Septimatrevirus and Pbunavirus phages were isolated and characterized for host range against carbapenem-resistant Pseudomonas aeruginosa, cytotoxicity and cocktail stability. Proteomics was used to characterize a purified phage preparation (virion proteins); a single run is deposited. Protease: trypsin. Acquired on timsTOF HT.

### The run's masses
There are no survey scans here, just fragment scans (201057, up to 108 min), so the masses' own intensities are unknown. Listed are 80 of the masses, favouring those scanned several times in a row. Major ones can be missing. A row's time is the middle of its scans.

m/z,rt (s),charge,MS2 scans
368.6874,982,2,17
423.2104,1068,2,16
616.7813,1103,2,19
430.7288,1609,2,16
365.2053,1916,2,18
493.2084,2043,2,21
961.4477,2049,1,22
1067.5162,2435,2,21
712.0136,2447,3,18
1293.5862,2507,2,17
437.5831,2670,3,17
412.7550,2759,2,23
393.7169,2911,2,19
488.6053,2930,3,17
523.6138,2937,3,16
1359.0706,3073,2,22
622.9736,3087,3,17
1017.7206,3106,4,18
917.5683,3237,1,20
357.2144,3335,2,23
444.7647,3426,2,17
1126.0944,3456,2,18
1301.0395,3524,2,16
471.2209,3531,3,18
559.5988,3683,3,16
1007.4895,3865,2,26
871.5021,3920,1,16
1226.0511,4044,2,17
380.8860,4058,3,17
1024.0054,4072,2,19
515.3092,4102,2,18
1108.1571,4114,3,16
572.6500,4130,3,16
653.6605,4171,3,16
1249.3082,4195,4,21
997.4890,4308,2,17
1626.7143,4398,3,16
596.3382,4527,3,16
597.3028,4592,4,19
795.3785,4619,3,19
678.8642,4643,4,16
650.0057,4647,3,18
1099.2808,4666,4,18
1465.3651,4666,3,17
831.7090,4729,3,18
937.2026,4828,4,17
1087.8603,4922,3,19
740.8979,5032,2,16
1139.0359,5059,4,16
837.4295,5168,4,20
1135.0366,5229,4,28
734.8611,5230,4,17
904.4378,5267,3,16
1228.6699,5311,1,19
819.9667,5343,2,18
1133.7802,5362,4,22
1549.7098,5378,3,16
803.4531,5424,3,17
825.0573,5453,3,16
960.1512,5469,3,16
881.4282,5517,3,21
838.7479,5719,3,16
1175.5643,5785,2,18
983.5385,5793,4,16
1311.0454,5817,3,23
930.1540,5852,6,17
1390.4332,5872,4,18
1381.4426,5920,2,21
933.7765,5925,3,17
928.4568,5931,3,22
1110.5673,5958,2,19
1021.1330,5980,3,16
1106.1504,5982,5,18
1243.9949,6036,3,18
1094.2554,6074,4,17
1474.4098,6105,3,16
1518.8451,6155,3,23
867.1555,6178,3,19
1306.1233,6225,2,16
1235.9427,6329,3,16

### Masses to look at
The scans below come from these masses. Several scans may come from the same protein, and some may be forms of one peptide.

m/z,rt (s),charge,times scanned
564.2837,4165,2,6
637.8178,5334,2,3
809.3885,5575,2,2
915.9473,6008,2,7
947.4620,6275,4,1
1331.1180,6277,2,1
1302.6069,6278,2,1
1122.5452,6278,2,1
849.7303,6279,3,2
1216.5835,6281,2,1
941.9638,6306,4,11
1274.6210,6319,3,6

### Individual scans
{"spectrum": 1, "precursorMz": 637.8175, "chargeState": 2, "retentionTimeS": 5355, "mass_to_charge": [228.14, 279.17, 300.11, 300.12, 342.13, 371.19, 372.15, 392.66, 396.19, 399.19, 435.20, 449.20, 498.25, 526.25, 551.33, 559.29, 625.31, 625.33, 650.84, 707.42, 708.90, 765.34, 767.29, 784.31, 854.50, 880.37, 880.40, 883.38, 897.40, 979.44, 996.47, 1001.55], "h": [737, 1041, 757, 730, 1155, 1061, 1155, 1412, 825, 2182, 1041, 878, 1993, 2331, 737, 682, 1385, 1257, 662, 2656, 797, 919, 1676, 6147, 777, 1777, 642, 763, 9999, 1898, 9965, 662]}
Fragment assignments:
- 279.17: y2 +LF
- 372.15: b3 +NQE
- 784.31: b7
- 897.40: b8 +L
- 996.47: b9 +V
- 767.29: b7-NH3
- 880.37: b8-NH3
- 979.44: b9-NH3
- 342.13: internal PED
- 526.25: internal PEDAL
Call: NQEPEDALVLF - favoured, 80%
Protein: Capsid and scaffold protein (A0A6M4B771, Pseudomonas phage Epa15), if the peptide is right

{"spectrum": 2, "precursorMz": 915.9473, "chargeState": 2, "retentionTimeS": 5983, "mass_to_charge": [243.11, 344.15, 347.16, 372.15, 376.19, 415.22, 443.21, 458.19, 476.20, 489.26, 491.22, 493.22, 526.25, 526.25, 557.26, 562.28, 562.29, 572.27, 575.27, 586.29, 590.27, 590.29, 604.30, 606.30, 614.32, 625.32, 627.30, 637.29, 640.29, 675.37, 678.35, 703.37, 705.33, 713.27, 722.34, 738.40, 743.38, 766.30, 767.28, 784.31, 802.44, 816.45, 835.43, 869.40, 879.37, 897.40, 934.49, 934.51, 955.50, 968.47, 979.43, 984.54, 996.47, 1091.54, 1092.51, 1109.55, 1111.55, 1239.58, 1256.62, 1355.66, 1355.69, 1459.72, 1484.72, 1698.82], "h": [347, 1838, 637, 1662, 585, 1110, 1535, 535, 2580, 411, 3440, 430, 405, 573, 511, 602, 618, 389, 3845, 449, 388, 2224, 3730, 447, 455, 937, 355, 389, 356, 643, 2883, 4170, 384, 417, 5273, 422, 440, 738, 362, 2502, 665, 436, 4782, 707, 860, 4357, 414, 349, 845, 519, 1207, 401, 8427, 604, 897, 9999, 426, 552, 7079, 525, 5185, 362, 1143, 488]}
Fragment assignments:
- 347.16: y3 +DVN
- 476.20: y4 +E
- 575.27: y5 +V
- 722.34: y6 +F
- 835.43: y7 +L
- 934.49: y8 +V
- 1459.72: y13
- 243.11: b2 +NQ
- 372.15: b3 +E
- 713.27: b6 +PED
- 784.31: b7 +A
- 897.40: b8 +L
- 996.47: b9 +V
- 1109.55: b10 +L
- 1256.62: b11 +F
- 1355.69: b12 +V
- 1484.72: b13 +E
- 1698.82: b15 +DV
- 458.19: y4-H2O
- 557.26: y5-H2O
- 766.30: b7-H2O
- 767.28: b7-NH3
- 979.43: b9-NH3
- 1091.54: b10-H2O
- 1092.51: b10-NH3
- 1239.58: b11-NH3
- 869.40: a8
- 968.47: a9
- 344.15: internal VED
- 443.21: internal VEDV
- 491.22: internal FVED
- 526.25: internal PEDAL
- 625.32: internal PEDALV
Call: NQEPEDALVLFVEDVN - secure, 99%
Protein: Capsid and scaffold protein (A0A6M4B771, Pseudomonas phage Epa15)

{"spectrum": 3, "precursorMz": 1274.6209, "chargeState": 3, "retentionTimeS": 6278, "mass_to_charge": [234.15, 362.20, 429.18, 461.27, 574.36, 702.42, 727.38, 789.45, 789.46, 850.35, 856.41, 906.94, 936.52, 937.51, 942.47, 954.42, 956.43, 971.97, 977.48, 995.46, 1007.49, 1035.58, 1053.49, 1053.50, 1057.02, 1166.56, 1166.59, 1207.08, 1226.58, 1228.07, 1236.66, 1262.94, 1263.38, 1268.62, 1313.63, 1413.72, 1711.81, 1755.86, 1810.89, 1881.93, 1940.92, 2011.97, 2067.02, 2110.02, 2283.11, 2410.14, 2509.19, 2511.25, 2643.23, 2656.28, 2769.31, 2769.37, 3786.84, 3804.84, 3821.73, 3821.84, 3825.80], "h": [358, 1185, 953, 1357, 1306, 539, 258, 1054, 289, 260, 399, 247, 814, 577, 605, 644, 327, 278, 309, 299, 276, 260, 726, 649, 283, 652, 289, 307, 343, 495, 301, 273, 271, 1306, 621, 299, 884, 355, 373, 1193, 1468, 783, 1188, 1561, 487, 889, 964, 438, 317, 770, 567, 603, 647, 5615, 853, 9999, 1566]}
Fragment assignments:
- 234.15: y2 +SK
- 362.20: y3 +Q
- 461.27: y4 +V
- 574.36: y5 +L
- 702.42: y6 +Q
- 789.45: y7 +S
- 936.52: y8 +F
- 1035.58: y9 +V
- 1236.66: y12 +GGS
- 1711.81: y17
- 856.41: y17++
- 1810.89: y18 +V
- 1881.93: y19 +A
- 2067.02: y21 +NA
- 2410.14: y24 +EDV
- 2509.19: y25 +V
- 2656.28: y26 +F
- 2769.37: y27 +L
- 429.18: b3 +[Carbamidomethyl]-NQE
- 954.42: b8
- 1053.49: b9 +V
- 1166.56: b10 +L
- 1313.63: b11 +F
- 1755.86: b15
- 1940.92: b17 +NA
- 2011.97: b18 +A
- 2283.11: b21 +VDG
- 2643.23: b25
- 1268.62: precursor-H2O+++
- 3821.84: precursor
Call: [Carbamidomethyl]-NQEPEDALVLFVEDVNAAVDGSTDGGSVFSQLVQSK - uncertain, 60%; alternatively NQE[Carbamidomethyl]PEDALVLFVEDVNAAVDGSTDGGSVFSQLVQSK - outside chance, 10%
Protein: Capsid and scaffold protein (A0A6M4B771, Pseudomonas phage Epa15), if the peptide is right

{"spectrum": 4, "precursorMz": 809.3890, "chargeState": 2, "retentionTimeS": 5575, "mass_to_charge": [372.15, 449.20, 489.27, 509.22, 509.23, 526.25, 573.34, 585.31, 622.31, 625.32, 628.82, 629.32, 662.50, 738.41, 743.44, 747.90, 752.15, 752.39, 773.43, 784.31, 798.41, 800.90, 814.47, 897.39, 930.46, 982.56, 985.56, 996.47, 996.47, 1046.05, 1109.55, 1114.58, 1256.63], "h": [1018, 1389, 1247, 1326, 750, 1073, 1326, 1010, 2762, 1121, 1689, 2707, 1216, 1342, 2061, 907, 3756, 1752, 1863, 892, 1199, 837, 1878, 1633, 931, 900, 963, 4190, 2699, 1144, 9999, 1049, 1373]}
Relative to scan 2, this peptide measures about 213.12 Da lighter. Recurring here: that scan's b3, b7, b8, b9, b10 and b11. Shifted by that mass: that scan's y6 to 509.22 (y4 here), y7 to 622.31 (y5 here).
Fragment assignments:
- 509.22: y4
- 622.31: y5 +L
- 372.15: b3 +NQE
- 784.31: b7
- 897.39: b8 +L
- 996.47: b9 +V
- 1109.55: b10 +L
- 1256.63: b11 +F
- 489.27: internal LFVE
- 526.25: internal PEDAL
- 625.32: internal PEDALV
Call: NQEPEDALVLFVED - probable, 90%
Protein: Capsid and scaffold protein (A0A6M4B771, Pseudomonas phage Epa15)

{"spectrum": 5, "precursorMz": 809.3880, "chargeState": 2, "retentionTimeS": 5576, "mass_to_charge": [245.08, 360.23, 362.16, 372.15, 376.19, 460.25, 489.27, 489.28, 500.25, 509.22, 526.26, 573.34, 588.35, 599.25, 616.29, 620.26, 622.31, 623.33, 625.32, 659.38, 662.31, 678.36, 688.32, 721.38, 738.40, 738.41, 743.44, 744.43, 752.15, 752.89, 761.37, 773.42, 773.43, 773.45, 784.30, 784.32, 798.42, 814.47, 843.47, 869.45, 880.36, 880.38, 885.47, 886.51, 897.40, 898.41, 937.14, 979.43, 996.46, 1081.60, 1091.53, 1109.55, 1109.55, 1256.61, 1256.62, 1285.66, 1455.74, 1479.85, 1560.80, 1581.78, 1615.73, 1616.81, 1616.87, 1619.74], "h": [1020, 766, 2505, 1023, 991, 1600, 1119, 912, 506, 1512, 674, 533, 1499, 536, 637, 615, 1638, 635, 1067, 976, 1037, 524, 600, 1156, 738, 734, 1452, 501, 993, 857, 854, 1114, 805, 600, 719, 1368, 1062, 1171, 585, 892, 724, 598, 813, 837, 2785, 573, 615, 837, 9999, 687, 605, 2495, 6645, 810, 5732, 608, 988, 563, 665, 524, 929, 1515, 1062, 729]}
The same precursor as scan 4 and at about the same time. The peaks in common include that scan's b3, b7, b8, b9, b10, b11, y4 and y5.
Fragment assignments:
- 362.16: y3 +VED
- 509.22: y4 +F
- 622.31: y5 +L
- 721.38: y6 +V
- 372.15: b3 +NQE
- 784.32: b7
- 897.40: b8 +L
- 996.46: b9 +V
- 1109.55: b10 +L
- 1256.62: b11 +F
- 245.08: y2-H2O
- 880.36: b8-NH3
- 979.43: b9-NH3
- 1091.53: b10-H2O
- 360.23: internal VLF
- 376.19: internal FVE
- 489.27: internal LFVE
- 526.26: internal PEDAL
- 625.32: internal PEDALV
Call: NQEPEDALVLFVED - probable, 90%
Protein: Capsid and scaffold protein (A0A6M4B771, Pseudomonas phage Epa15)

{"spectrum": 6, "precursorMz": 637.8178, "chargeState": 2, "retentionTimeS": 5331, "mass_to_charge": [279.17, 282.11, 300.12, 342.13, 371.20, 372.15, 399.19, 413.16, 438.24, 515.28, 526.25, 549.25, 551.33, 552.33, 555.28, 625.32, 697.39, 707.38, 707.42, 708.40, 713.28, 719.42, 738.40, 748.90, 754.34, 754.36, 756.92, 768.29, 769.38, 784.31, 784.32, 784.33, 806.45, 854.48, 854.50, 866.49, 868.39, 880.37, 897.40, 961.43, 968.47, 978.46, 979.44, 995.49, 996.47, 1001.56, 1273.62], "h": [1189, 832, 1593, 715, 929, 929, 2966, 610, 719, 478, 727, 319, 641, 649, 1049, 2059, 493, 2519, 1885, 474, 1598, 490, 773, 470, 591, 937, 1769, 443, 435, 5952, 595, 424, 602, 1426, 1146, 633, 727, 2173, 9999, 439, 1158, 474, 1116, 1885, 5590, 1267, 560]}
Compared with scan 5, this peptide measures about 343.14 Da lighter. The peaks in common include scan 5's b3, b7, b8 and b9. Moved by the same mass: scan 5's y5 to 279.17 (y2 here).
Fragment assignments:
- 279.17: y2 +LF
- 372.15: b3 +NQE
- 713.28: b6 +PED
- 784.31: b7 +A
- 897.40: b8 +L
- 996.47: b9 +V
- 880.37: b8-NH3
- 978.46: b9-H2O
- 979.44: b9-NH3
- 968.47: a9
- 342.13: internal PED
- 625.32: internal PEDALV
Call: NQEPEDALVLF - secure, 99%
Protein: Capsid and scaffold protein (A0A6M4B771, Pseudomonas phage Epa15)

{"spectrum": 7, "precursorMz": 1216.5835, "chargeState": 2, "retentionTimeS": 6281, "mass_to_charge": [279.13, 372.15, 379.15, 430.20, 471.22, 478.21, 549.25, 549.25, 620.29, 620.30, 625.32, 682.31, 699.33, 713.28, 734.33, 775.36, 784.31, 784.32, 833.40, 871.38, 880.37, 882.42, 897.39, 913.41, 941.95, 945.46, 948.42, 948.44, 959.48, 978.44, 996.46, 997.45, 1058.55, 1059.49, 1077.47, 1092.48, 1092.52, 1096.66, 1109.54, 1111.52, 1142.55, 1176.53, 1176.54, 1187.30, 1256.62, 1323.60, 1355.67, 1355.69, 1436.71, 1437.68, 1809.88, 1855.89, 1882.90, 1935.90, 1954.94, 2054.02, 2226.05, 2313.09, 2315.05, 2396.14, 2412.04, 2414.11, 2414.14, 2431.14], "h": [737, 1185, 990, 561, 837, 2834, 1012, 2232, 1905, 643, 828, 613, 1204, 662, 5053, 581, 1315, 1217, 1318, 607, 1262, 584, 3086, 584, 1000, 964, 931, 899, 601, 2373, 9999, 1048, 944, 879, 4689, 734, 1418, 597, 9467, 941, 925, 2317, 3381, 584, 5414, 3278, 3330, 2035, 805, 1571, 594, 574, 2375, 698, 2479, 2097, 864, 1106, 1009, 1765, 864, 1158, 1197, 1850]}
Relative to scan 2, this peptide measures about 601.27 Da heavier. Recurring here: that scan's b3, b6, b7, b8, b9, b10, b11 and b12. Moved by the same mass: scan 2's y3 to 948.42 (y10 here), y4 to 1077.47 (y11 here), y5 to 1176.54 (y12 here), y6 to 1323.60 (y13 here), y7 to 1436.71 (y14 here).
Fragment assignments:
- 379.15: y4
- 478.21: y5 +V
- 549.25: y6 +A
- 620.29: y7 +A
- 734.33: y8 +N
- 833.40: y9 +V
- 948.42: y10 +D
- 1077.47: y11 +E
- 1176.54: y12 +V
- 1323.60: y13 +F
- 1436.71: y14 +L
- 372.15: b3 +NQE
- 713.28: b6 +PED
- 784.31: b7 +A
- 897.39: b8 +L
- 996.46: b9 +V
- 1109.54: b10 +L
- 1256.62: b11 +F
- 1355.69: b12 +V
- 1954.94: b18
- 2054.02: b19 +V
- 2226.05: b21 +DG
- 2313.09: b22 +S
- 880.37: b8-NH3
- 1092.52: b10-NH3
- 625.32: internal PEDALV
Call: NQEPEDALVLFVEDVNAAVDGST - secure, 99%
Protein: Capsid and scaffold protein (A0A6M4B771, Pseudomonas phage Epa15)

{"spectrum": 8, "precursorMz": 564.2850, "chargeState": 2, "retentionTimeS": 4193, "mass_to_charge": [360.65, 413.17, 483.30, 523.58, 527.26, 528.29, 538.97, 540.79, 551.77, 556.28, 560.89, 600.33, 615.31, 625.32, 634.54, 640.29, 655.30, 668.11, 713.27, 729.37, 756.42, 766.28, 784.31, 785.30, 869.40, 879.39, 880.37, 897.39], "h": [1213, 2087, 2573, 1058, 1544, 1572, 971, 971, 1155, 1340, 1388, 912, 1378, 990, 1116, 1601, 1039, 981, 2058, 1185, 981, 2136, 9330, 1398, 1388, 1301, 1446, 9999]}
Compared with scan 6, the neutral mass is about 147.07 Da lighter. Shared peaks include that scan's b6, b7 and b8.
Fragment assignments:
- 756.42: y7
- 713.27: b6
- 784.31: b7 +A
- 897.39: b8 +L
- 879.39: b8-H2O
- 880.37: b8-NH3
- 869.40: a8
- 413.17: internal PEDA
- 625.32: internal PEDALV
Call: NQEPEDALVL - favoured, 70%
Protein: Capsid and scaffold protein (A0A6M4B771, Pseudomonas phage Epa15), if the peptide is right

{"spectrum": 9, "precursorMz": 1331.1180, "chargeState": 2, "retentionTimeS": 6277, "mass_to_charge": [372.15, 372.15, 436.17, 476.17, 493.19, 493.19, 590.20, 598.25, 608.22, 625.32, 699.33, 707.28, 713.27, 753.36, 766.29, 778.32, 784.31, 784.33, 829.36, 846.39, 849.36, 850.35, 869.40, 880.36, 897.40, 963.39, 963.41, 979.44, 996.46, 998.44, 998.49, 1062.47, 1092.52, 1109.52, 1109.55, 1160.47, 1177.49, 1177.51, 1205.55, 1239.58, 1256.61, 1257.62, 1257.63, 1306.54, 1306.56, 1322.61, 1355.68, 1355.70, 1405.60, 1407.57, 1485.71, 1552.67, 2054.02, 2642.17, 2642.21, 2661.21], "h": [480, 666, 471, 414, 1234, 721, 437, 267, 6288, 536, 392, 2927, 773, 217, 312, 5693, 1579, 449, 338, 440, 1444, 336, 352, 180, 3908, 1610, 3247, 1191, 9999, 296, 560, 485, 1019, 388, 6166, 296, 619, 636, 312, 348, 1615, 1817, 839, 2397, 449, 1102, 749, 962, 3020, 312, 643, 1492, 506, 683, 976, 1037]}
Relative to scan 7, this peptide measures about 229.07 Da heavier. Shared peaks include scan 7's b6, b7, b8, b9, b10, b11, b12 and b19. Moved by the same mass: scan 7's y4 to 608.22 (y7 here), y5 to 707.28 (y8 here), y6 to 778.32 (y9 here), y7 to 849.36 (y10 here), y8 to 963.41 (y11 here).
Fragment assignments:
- 436.17: y5
- 493.19: y6 +G
- 608.22: y7 +D
- 707.28: y8 +V
- 778.32: y9 +A
- 849.36: y10 +A
- 963.41: y11 +N
- 1062.47: y12 +V
- 1177.49: y13 +D
- 1306.54: y14 +E
- 1405.60: y15 +V
- 1552.67: y16 +F
- 372.15: b3 +NQE
- 598.25: b5 +PE
- 713.27: b6 +D
- 784.31: b7 +A
- 897.40: b8 +L
- 996.46: b9 +V
- 1109.55: b10 +L
- 1256.61: b11 +F
- 1355.68: b12 +V
- 2054.02: b19
- 590.20: y7-H2O
- 1160.47: y13-NH3
- 766.29: b7-H2O
- 880.36: b8-NH3
- 979.44: b9-NH3
- 1092.52: b10-NH3
- 1239.58: b11-NH3
- 869.40: a8
- 1322.61: precursor-NH3++
- 2661.21: precursor
- 625.32: internal PEDALV
- 1257.62: b11 isotope
Call: NQEPEDALVLFVEDVNAAVDGSTDGG - secure, 99%
Protein: Capsid and scaffold protein (A0A6M4B771, Pseudomonas phage Epa15)

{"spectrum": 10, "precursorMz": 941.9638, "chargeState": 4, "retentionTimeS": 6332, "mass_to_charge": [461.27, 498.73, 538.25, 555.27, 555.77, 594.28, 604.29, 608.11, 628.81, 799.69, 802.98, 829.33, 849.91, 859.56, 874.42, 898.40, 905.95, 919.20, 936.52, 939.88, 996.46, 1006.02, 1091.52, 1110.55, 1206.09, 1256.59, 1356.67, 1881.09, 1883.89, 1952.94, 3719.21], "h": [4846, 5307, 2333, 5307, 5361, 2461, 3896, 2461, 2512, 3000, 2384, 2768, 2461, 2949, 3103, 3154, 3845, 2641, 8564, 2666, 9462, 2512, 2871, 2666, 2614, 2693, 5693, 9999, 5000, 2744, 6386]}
Fragment assignments:
- 461.27: y4
- 936.52: y8
- 905.95: y18++
- 1952.94: y20 +AA
- 996.46: b9
- 1883.89: b17
- 1091.52: b10-H2O
Call: NQEPEDALVLFVEDVNAAVDGSTDGGSVFSQLVQSK - uncertain, 60%
Protein: Capsid and scaffold protein (A0A6M4B771, Pseudomonas phage Epa15), if the peptide is right

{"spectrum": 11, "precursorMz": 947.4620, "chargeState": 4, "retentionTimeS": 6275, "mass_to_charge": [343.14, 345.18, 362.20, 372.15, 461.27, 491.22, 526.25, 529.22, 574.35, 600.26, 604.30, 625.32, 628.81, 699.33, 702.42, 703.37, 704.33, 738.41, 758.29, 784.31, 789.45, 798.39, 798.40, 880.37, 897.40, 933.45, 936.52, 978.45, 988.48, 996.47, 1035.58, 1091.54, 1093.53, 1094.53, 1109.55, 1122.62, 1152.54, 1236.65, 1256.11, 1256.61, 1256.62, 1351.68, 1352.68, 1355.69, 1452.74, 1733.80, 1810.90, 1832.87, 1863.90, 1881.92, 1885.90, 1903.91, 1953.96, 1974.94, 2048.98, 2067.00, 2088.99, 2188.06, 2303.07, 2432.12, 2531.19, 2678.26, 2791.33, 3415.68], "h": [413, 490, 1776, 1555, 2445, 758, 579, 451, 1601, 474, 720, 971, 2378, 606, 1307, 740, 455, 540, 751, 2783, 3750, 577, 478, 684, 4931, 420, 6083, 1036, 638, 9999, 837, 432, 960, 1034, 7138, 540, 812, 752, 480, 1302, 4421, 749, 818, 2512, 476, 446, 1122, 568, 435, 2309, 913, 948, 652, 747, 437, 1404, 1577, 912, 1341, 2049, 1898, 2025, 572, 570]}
Relative to scan 9, this peptide measures about 1125.60 Da heavier. Recurring here: scan 9's b3, b7, b8, b9, b10, b11 and b12. Shifted by that mass: that scan's y7 to 1733.80 (y17 here), y8 to 1832.87 (y18 here), y9 to 1903.91 (y19 here), y10 to 1974.94 (y20 here), y11 to 2088.99 (y21 here).
Fragment assignments:
- 362.20: y3 +QSK
- 461.27: y4 +V
- 574.35: y5 +L
- 702.42: y6 +Q
- 789.45: y7 +S
- 936.52: y8 +F
- 1035.58: y9 +V
- 1122.62: y10 +S
- 1236.65: y12 +GG
- 1351.68: y13 +D
- 1452.74: y14 +T
- 1733.80: y17 +D[Cation:Na]GS
- 1832.87: y18 +V
- 1903.91: y19 +A
- 1974.94: y20 +A
- 2088.99: y21 +N
- 2188.06: y22 +V
- 1094.53: y22++
- 2303.07: y23 +D
- 2432.12: y24 +E
- 2531.19: y25 +V
- 2678.26: y26 +F
- 2791.33: y27 +L
- 3415.68: y33
- 372.15: b3 +NQE
- 784.31: b7
- 897.40: b8 +L
- 996.47: b9 +V
- 1109.55: b10 +L
- 1256.61: b11 +F
- 1355.69: b12 +V
- 345.18: y3-NH3
- 1885.90: y19-H2O
- 880.37: b8-NH3
- 978.45: b9-H2O
- 1091.54: b10-H2O
- 491.22: internal FVED
- 526.25: internal PEDAL
- 625.32: internal PEDALV
- 1352.68: y13 isotope
Call: NQEPEDALVLFVEDVNAAVDGSTDGGSVFSQLVQSK with a sodium ion in place of a proton (+21.982 Da); the site is not settled - probable, 90%
Protein: Capsid and scaffold protein (A0A6M4B771, Pseudomonas phage Epa15)

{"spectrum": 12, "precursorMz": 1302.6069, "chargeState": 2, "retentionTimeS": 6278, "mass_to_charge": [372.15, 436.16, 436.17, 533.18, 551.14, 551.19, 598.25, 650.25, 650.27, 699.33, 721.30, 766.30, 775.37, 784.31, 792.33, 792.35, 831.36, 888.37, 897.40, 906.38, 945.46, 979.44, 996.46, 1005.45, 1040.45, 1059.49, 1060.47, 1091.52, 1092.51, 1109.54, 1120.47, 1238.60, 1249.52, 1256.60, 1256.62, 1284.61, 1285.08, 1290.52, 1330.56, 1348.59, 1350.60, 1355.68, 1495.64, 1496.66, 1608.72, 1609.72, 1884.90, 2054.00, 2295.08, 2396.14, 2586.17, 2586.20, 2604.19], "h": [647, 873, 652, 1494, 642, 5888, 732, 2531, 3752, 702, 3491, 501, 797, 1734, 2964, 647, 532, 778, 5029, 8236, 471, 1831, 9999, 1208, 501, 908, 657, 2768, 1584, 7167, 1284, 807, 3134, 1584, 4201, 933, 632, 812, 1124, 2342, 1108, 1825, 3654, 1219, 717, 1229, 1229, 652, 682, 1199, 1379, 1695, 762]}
Against scan 9, the neutral mass is about 57.02 Da lighter. Recurring here: scan 9's b5, b7, b8, b9, b10, b11, b12 and b19. Shifted by that mass: that scan's y6 to 436.16 (y5 here), y7 to 551.19 (y6 here), y8 to 650.27 (y7 here), y9 to 721.30 (y8 here), y10 to 792.33 (y9 here).
Fragment assignments:
- 436.16: y5
- 551.19: y6 +D
- 650.27: y7 +V
- 721.30: y8 +A
- 792.33: y9 +A
- 906.38: y10 +N
- 1005.45: y11 +V
- 1120.47: y12 +D
- 1249.52: y13 +E
- 1348.59: y14 +V
- 1495.64: y15 +F
- 1608.72: y16 +L
- 372.15: b3 +NQE
- 598.25: b5 +PE
- 784.31: b7 +DA
- 897.40: b8 +L
- 996.46: b9 +V
- 1109.54: b10 +L
- 1256.62: b11 +F
- 1355.68: b12 +V
- 2054.00: b19
- 533.18: y6-H2O
- 888.37: y10-H2O
- 1330.56: y14-H2O
- 766.30: b7-H2O
- 979.44: b9-NH3
- 1091.52: b10-H2O
- 1092.51: b10-NH3
- 1238.60: b11-H2O
- 2295.08: b22-H2O
- 2396.14: b23-H2O
- 2604.19: precursor
- 1609.72: y16 isotope
Call: NQEPEDALVLFVEDVNAAVDGSTDG - secure, 99%
Protein: Capsid and scaffold protein (A0A6M4B771, Pseudomonas phage Epa15)

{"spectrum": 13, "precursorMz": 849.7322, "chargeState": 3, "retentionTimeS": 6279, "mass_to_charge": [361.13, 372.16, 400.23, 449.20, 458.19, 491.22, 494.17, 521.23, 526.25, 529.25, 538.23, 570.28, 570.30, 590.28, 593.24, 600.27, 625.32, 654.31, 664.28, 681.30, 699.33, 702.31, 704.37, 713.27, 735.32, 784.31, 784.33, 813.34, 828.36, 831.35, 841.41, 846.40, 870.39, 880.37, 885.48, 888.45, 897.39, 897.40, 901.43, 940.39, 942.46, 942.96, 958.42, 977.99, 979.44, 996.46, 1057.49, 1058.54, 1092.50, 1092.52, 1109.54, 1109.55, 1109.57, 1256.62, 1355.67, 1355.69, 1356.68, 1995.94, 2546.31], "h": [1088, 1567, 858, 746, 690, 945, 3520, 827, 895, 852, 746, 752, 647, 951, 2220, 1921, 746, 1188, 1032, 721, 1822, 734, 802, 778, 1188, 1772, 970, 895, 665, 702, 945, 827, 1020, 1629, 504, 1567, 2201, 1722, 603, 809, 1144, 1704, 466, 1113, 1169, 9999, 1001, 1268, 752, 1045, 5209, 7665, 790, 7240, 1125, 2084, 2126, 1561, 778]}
Relative to scan 12, the neutral mass is about 57.02 Da lighter. The peaks in common include that scan's b3, b7, b8, b9, b10, b11 and b12. Moved by the same mass: scan 12's y6 to 494.17 (y5 here), y7 to 593.24 (y6 here), y8 to 664.28 (y7 here), y9 to 735.32 (y8 here).
Fragment assignments:
- 494.17: y5
- 593.24: y6 +V
- 664.28: y7 +A
- 735.32: y8 +A
- 372.16: b3 +NQE
- 713.27: b6 +PED
- 784.31: b7 +A
- 897.39: b8 +L
- 996.46: b9 +V
- 1109.55: b10 +L
- 1256.62: b11 +F
- 1355.69: b12 +V
- 361.13: y4-H2O
- 831.35: y9-H2O
- 880.37: b8-NH3
- 979.44: b9-NH3
- 1092.52: b10-NH3
- 458.19: internal EDVN
- 491.22: internal FVED
- 526.25: internal PEDAL
- 625.32: internal PEDALV
- 1356.68: b12 isotope
Call: NQEPEDALVLFVEDVNAAVDGSTD - secure, 99%
Protein: Capsid and scaffold protein (A0A6M4B771, Pseudomonas phage Epa15)

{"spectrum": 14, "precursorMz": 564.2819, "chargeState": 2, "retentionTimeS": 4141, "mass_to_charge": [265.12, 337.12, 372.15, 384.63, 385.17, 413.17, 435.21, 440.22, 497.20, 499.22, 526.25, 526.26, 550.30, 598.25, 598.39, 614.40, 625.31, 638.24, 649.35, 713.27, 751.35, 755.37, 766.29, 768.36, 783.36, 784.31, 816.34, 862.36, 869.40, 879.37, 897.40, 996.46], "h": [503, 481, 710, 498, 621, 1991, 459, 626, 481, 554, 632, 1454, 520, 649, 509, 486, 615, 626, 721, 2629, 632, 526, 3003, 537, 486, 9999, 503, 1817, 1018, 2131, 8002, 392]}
Compared with scan 6, the neutral mass is about 147.07 Da lighter. The peaks in common include scan 6's b3, b6, b7, b8 and b9.
Fragment assignments:
- 372.15: b3 +NQE
- 598.25: b5 +PE
- 713.27: b6 +D
- 784.31: b7 +A
- 897.40: b8 +L
- 996.46: b9 +V
- 869.40: a8
- 413.17: internal PEDA
Call: NQEPEDALVL - probable, 95%
Protein: Capsid and scaffold protein (A0A6M4B771, Pseudomonas phage Epa15)

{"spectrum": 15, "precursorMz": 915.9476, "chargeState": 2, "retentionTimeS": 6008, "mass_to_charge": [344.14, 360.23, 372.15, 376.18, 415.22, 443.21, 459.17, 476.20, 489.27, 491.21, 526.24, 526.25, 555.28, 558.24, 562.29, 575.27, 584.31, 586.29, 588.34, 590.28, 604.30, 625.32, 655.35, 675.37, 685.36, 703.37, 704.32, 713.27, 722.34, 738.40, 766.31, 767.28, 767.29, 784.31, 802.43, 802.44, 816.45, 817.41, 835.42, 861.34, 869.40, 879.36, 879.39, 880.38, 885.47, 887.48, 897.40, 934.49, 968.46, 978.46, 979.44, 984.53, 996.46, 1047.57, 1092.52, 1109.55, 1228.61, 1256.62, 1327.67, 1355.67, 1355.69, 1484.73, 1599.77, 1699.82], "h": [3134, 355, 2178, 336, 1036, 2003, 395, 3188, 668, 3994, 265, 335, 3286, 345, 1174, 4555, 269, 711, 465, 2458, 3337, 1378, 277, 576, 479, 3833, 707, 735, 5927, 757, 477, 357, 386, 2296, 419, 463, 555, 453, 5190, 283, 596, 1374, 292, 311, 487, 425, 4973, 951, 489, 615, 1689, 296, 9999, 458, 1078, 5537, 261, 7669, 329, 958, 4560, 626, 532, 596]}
Same precursor as scan 2 and at about the same time. The peaks in common include scan 2's b11, b12, b13, y4, y5, y6, y7 and y8.
Fragment assignments:
- 476.20: y4
- 575.27: y5 +V
- 722.34: y6 +F
- 835.42: y7 +L
- 934.49: y8 +V
- 1047.57: y9 +L
- 372.15: b3 +NQE
- 713.27: b6 +PED
- 784.31: b7 +A
- 897.40: b8 +L
- 996.46: b9 +V
- 1109.55: b10 +L
- 1256.62: b11 +F
- 1355.69: b12 +V
- 1484.73: b13 +E
- 459.17: y4-NH3
- 558.24: y5-NH3
- 817.41: y7-H2O
- 1699.82: y15-NH3
- 766.31: b7-H2O
- 767.28: b7-NH3
- 879.39: b8-H2O
- 978.46: b9-H2O
- 979.44: b9-NH3
- 1092.52: b10-NH3
- 869.40: a8
- 968.46: a9
- 344.14: internal VED
- 376.18: internal FVE
- 443.21: internal VEDV
- 489.27: internal LFVE
- 491.21: internal FVED
- 526.25: internal PEDAL
- 625.32: internal PEDALV
Call: NQEPEDALVLFVEDVN - secure, 99%
Protein: Capsid and scaffold protein (A0A6M4B771, Pseudomonas phage Epa15)

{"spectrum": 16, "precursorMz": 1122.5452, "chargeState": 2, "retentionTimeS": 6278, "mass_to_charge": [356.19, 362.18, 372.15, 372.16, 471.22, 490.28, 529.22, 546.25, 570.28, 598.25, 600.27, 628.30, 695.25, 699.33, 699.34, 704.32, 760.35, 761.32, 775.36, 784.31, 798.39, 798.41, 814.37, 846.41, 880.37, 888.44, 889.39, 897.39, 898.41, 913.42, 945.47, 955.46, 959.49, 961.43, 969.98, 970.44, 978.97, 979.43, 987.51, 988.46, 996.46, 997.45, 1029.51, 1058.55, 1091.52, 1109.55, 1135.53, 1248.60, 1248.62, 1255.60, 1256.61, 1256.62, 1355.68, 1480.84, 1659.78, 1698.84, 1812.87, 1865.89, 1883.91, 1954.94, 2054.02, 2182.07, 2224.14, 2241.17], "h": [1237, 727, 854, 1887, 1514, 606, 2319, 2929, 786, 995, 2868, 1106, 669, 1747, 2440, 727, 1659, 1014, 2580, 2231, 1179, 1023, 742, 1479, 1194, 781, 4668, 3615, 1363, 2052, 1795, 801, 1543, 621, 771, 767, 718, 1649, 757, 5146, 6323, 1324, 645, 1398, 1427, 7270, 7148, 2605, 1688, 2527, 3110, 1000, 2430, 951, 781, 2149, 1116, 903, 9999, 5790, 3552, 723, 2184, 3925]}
Against scan 7, the neutral mass is about 188.08 Da lighter. Shared peaks include scan 7's b7, b8, b9, b10, b11, b12, b18 and b19. Shifted by that mass: scan 7's y8 to 546.25 (y6 here), y10 to 760.35 (y8 here), y11 to 889.39 (y9 here), y12 to 988.46 (y10 here), y13 to 1135.53 (y11 here).
Fragment assignments:
- 546.25: y6
- 760.35: y8 +DV
- 889.39: y9 +E
- 988.46: y10 +V
- 1135.53: y11 +F
- 1248.60: y12 +L
- 372.15: b3 +NQE
- 598.25: b5 +PE
- 784.31: b7 +DA
- 897.39: b8 +L
- 996.46: b9 +V
- 1109.55: b10 +L
- 1256.61: b11 +F
- 1355.68: b12 +V
- 1698.84: b15 +EDV
- 1812.87: b16 +N
- 1883.91: b17 +A
- 1954.94: b18 +A
- 2054.02: b19 +V
- 529.22: y6-NH3
- 628.30: y7-NH3
- 970.44: y10-H2O
- 880.37: b8-NH3
- 979.43: b9-NH3
- 1865.89: b17-H2O
- 356.19: internal VNAA
Call: NQEPEDALVLFVEDVNAAVDG - secure, 99%
Protein: Capsid and scaffold protein (A0A6M4B771, Pseudomonas phage Epa15)

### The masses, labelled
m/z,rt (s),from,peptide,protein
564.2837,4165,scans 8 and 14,NQEPEDALVL,Capsid and scaffold protein (A0A6M4B771)
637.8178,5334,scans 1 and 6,NQEPEDALVLF,Capsid and scaffold protein (A0A6M4B771)
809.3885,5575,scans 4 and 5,NQEPEDALVLFVED,Capsid and scaffold protein (A0A6M4B771)
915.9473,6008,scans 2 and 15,NQEPEDALVLFVEDVN,Capsid and scaffold protein (A0A6M4B771)
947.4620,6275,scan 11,"NQEPEDALVLFVEDVNAAVDGSTDGGSVFSQLVQSK plus a sodium ion in place of a proton (+21.982 Da), site not determined",Capsid and scaffold protein (A0A6M4B771)
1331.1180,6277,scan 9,NQEPEDALVLFVEDVNAAVDGSTDGG,Capsid and scaffold protein (A0A6M4B771)
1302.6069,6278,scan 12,NQEPEDALVLFVEDVNAAVDGSTDG,Capsid and scaffold protein (A0A6M4B771)
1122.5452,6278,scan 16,NQEPEDALVLFVEDVNAAVDG,Capsid and scaffold protein (A0A6M4B771)
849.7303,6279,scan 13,NQEPEDALVLFVEDVNAAVDGSTD,Capsid and scaffold protein (A0A6M4B771)
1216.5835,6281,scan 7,NQEPEDALVLFVEDVNAAVDGST,Capsid and scaffold protein (A0A6M4B771)
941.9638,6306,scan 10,NQEPEDALVLFVEDVNAAVDGSTDGGSVFSQLVQSK (uncertain),"Capsid and scaffold protein (A0A6M4B771), if the peptide is right"
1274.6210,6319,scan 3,[Carbamidomethyl]-NQEPEDALVLFVEDVNAAVDGSTDGGSVFSQLVQSK (uncertain),"Capsid and scaffold protein (A0A6M4B771), if the peptide is right"

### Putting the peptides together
- Scans 2, 4, 5, 6, 7, 9, 11, 12, 13, 14, 15 and 16: 10 peptides of Capsid and scaffold protein (A0A6M4B771, Pseudomonas phage Epa15). These scans cover residues 309-344 of its 382 residues. Scans 1, 3, 8 and 10 may belong here too.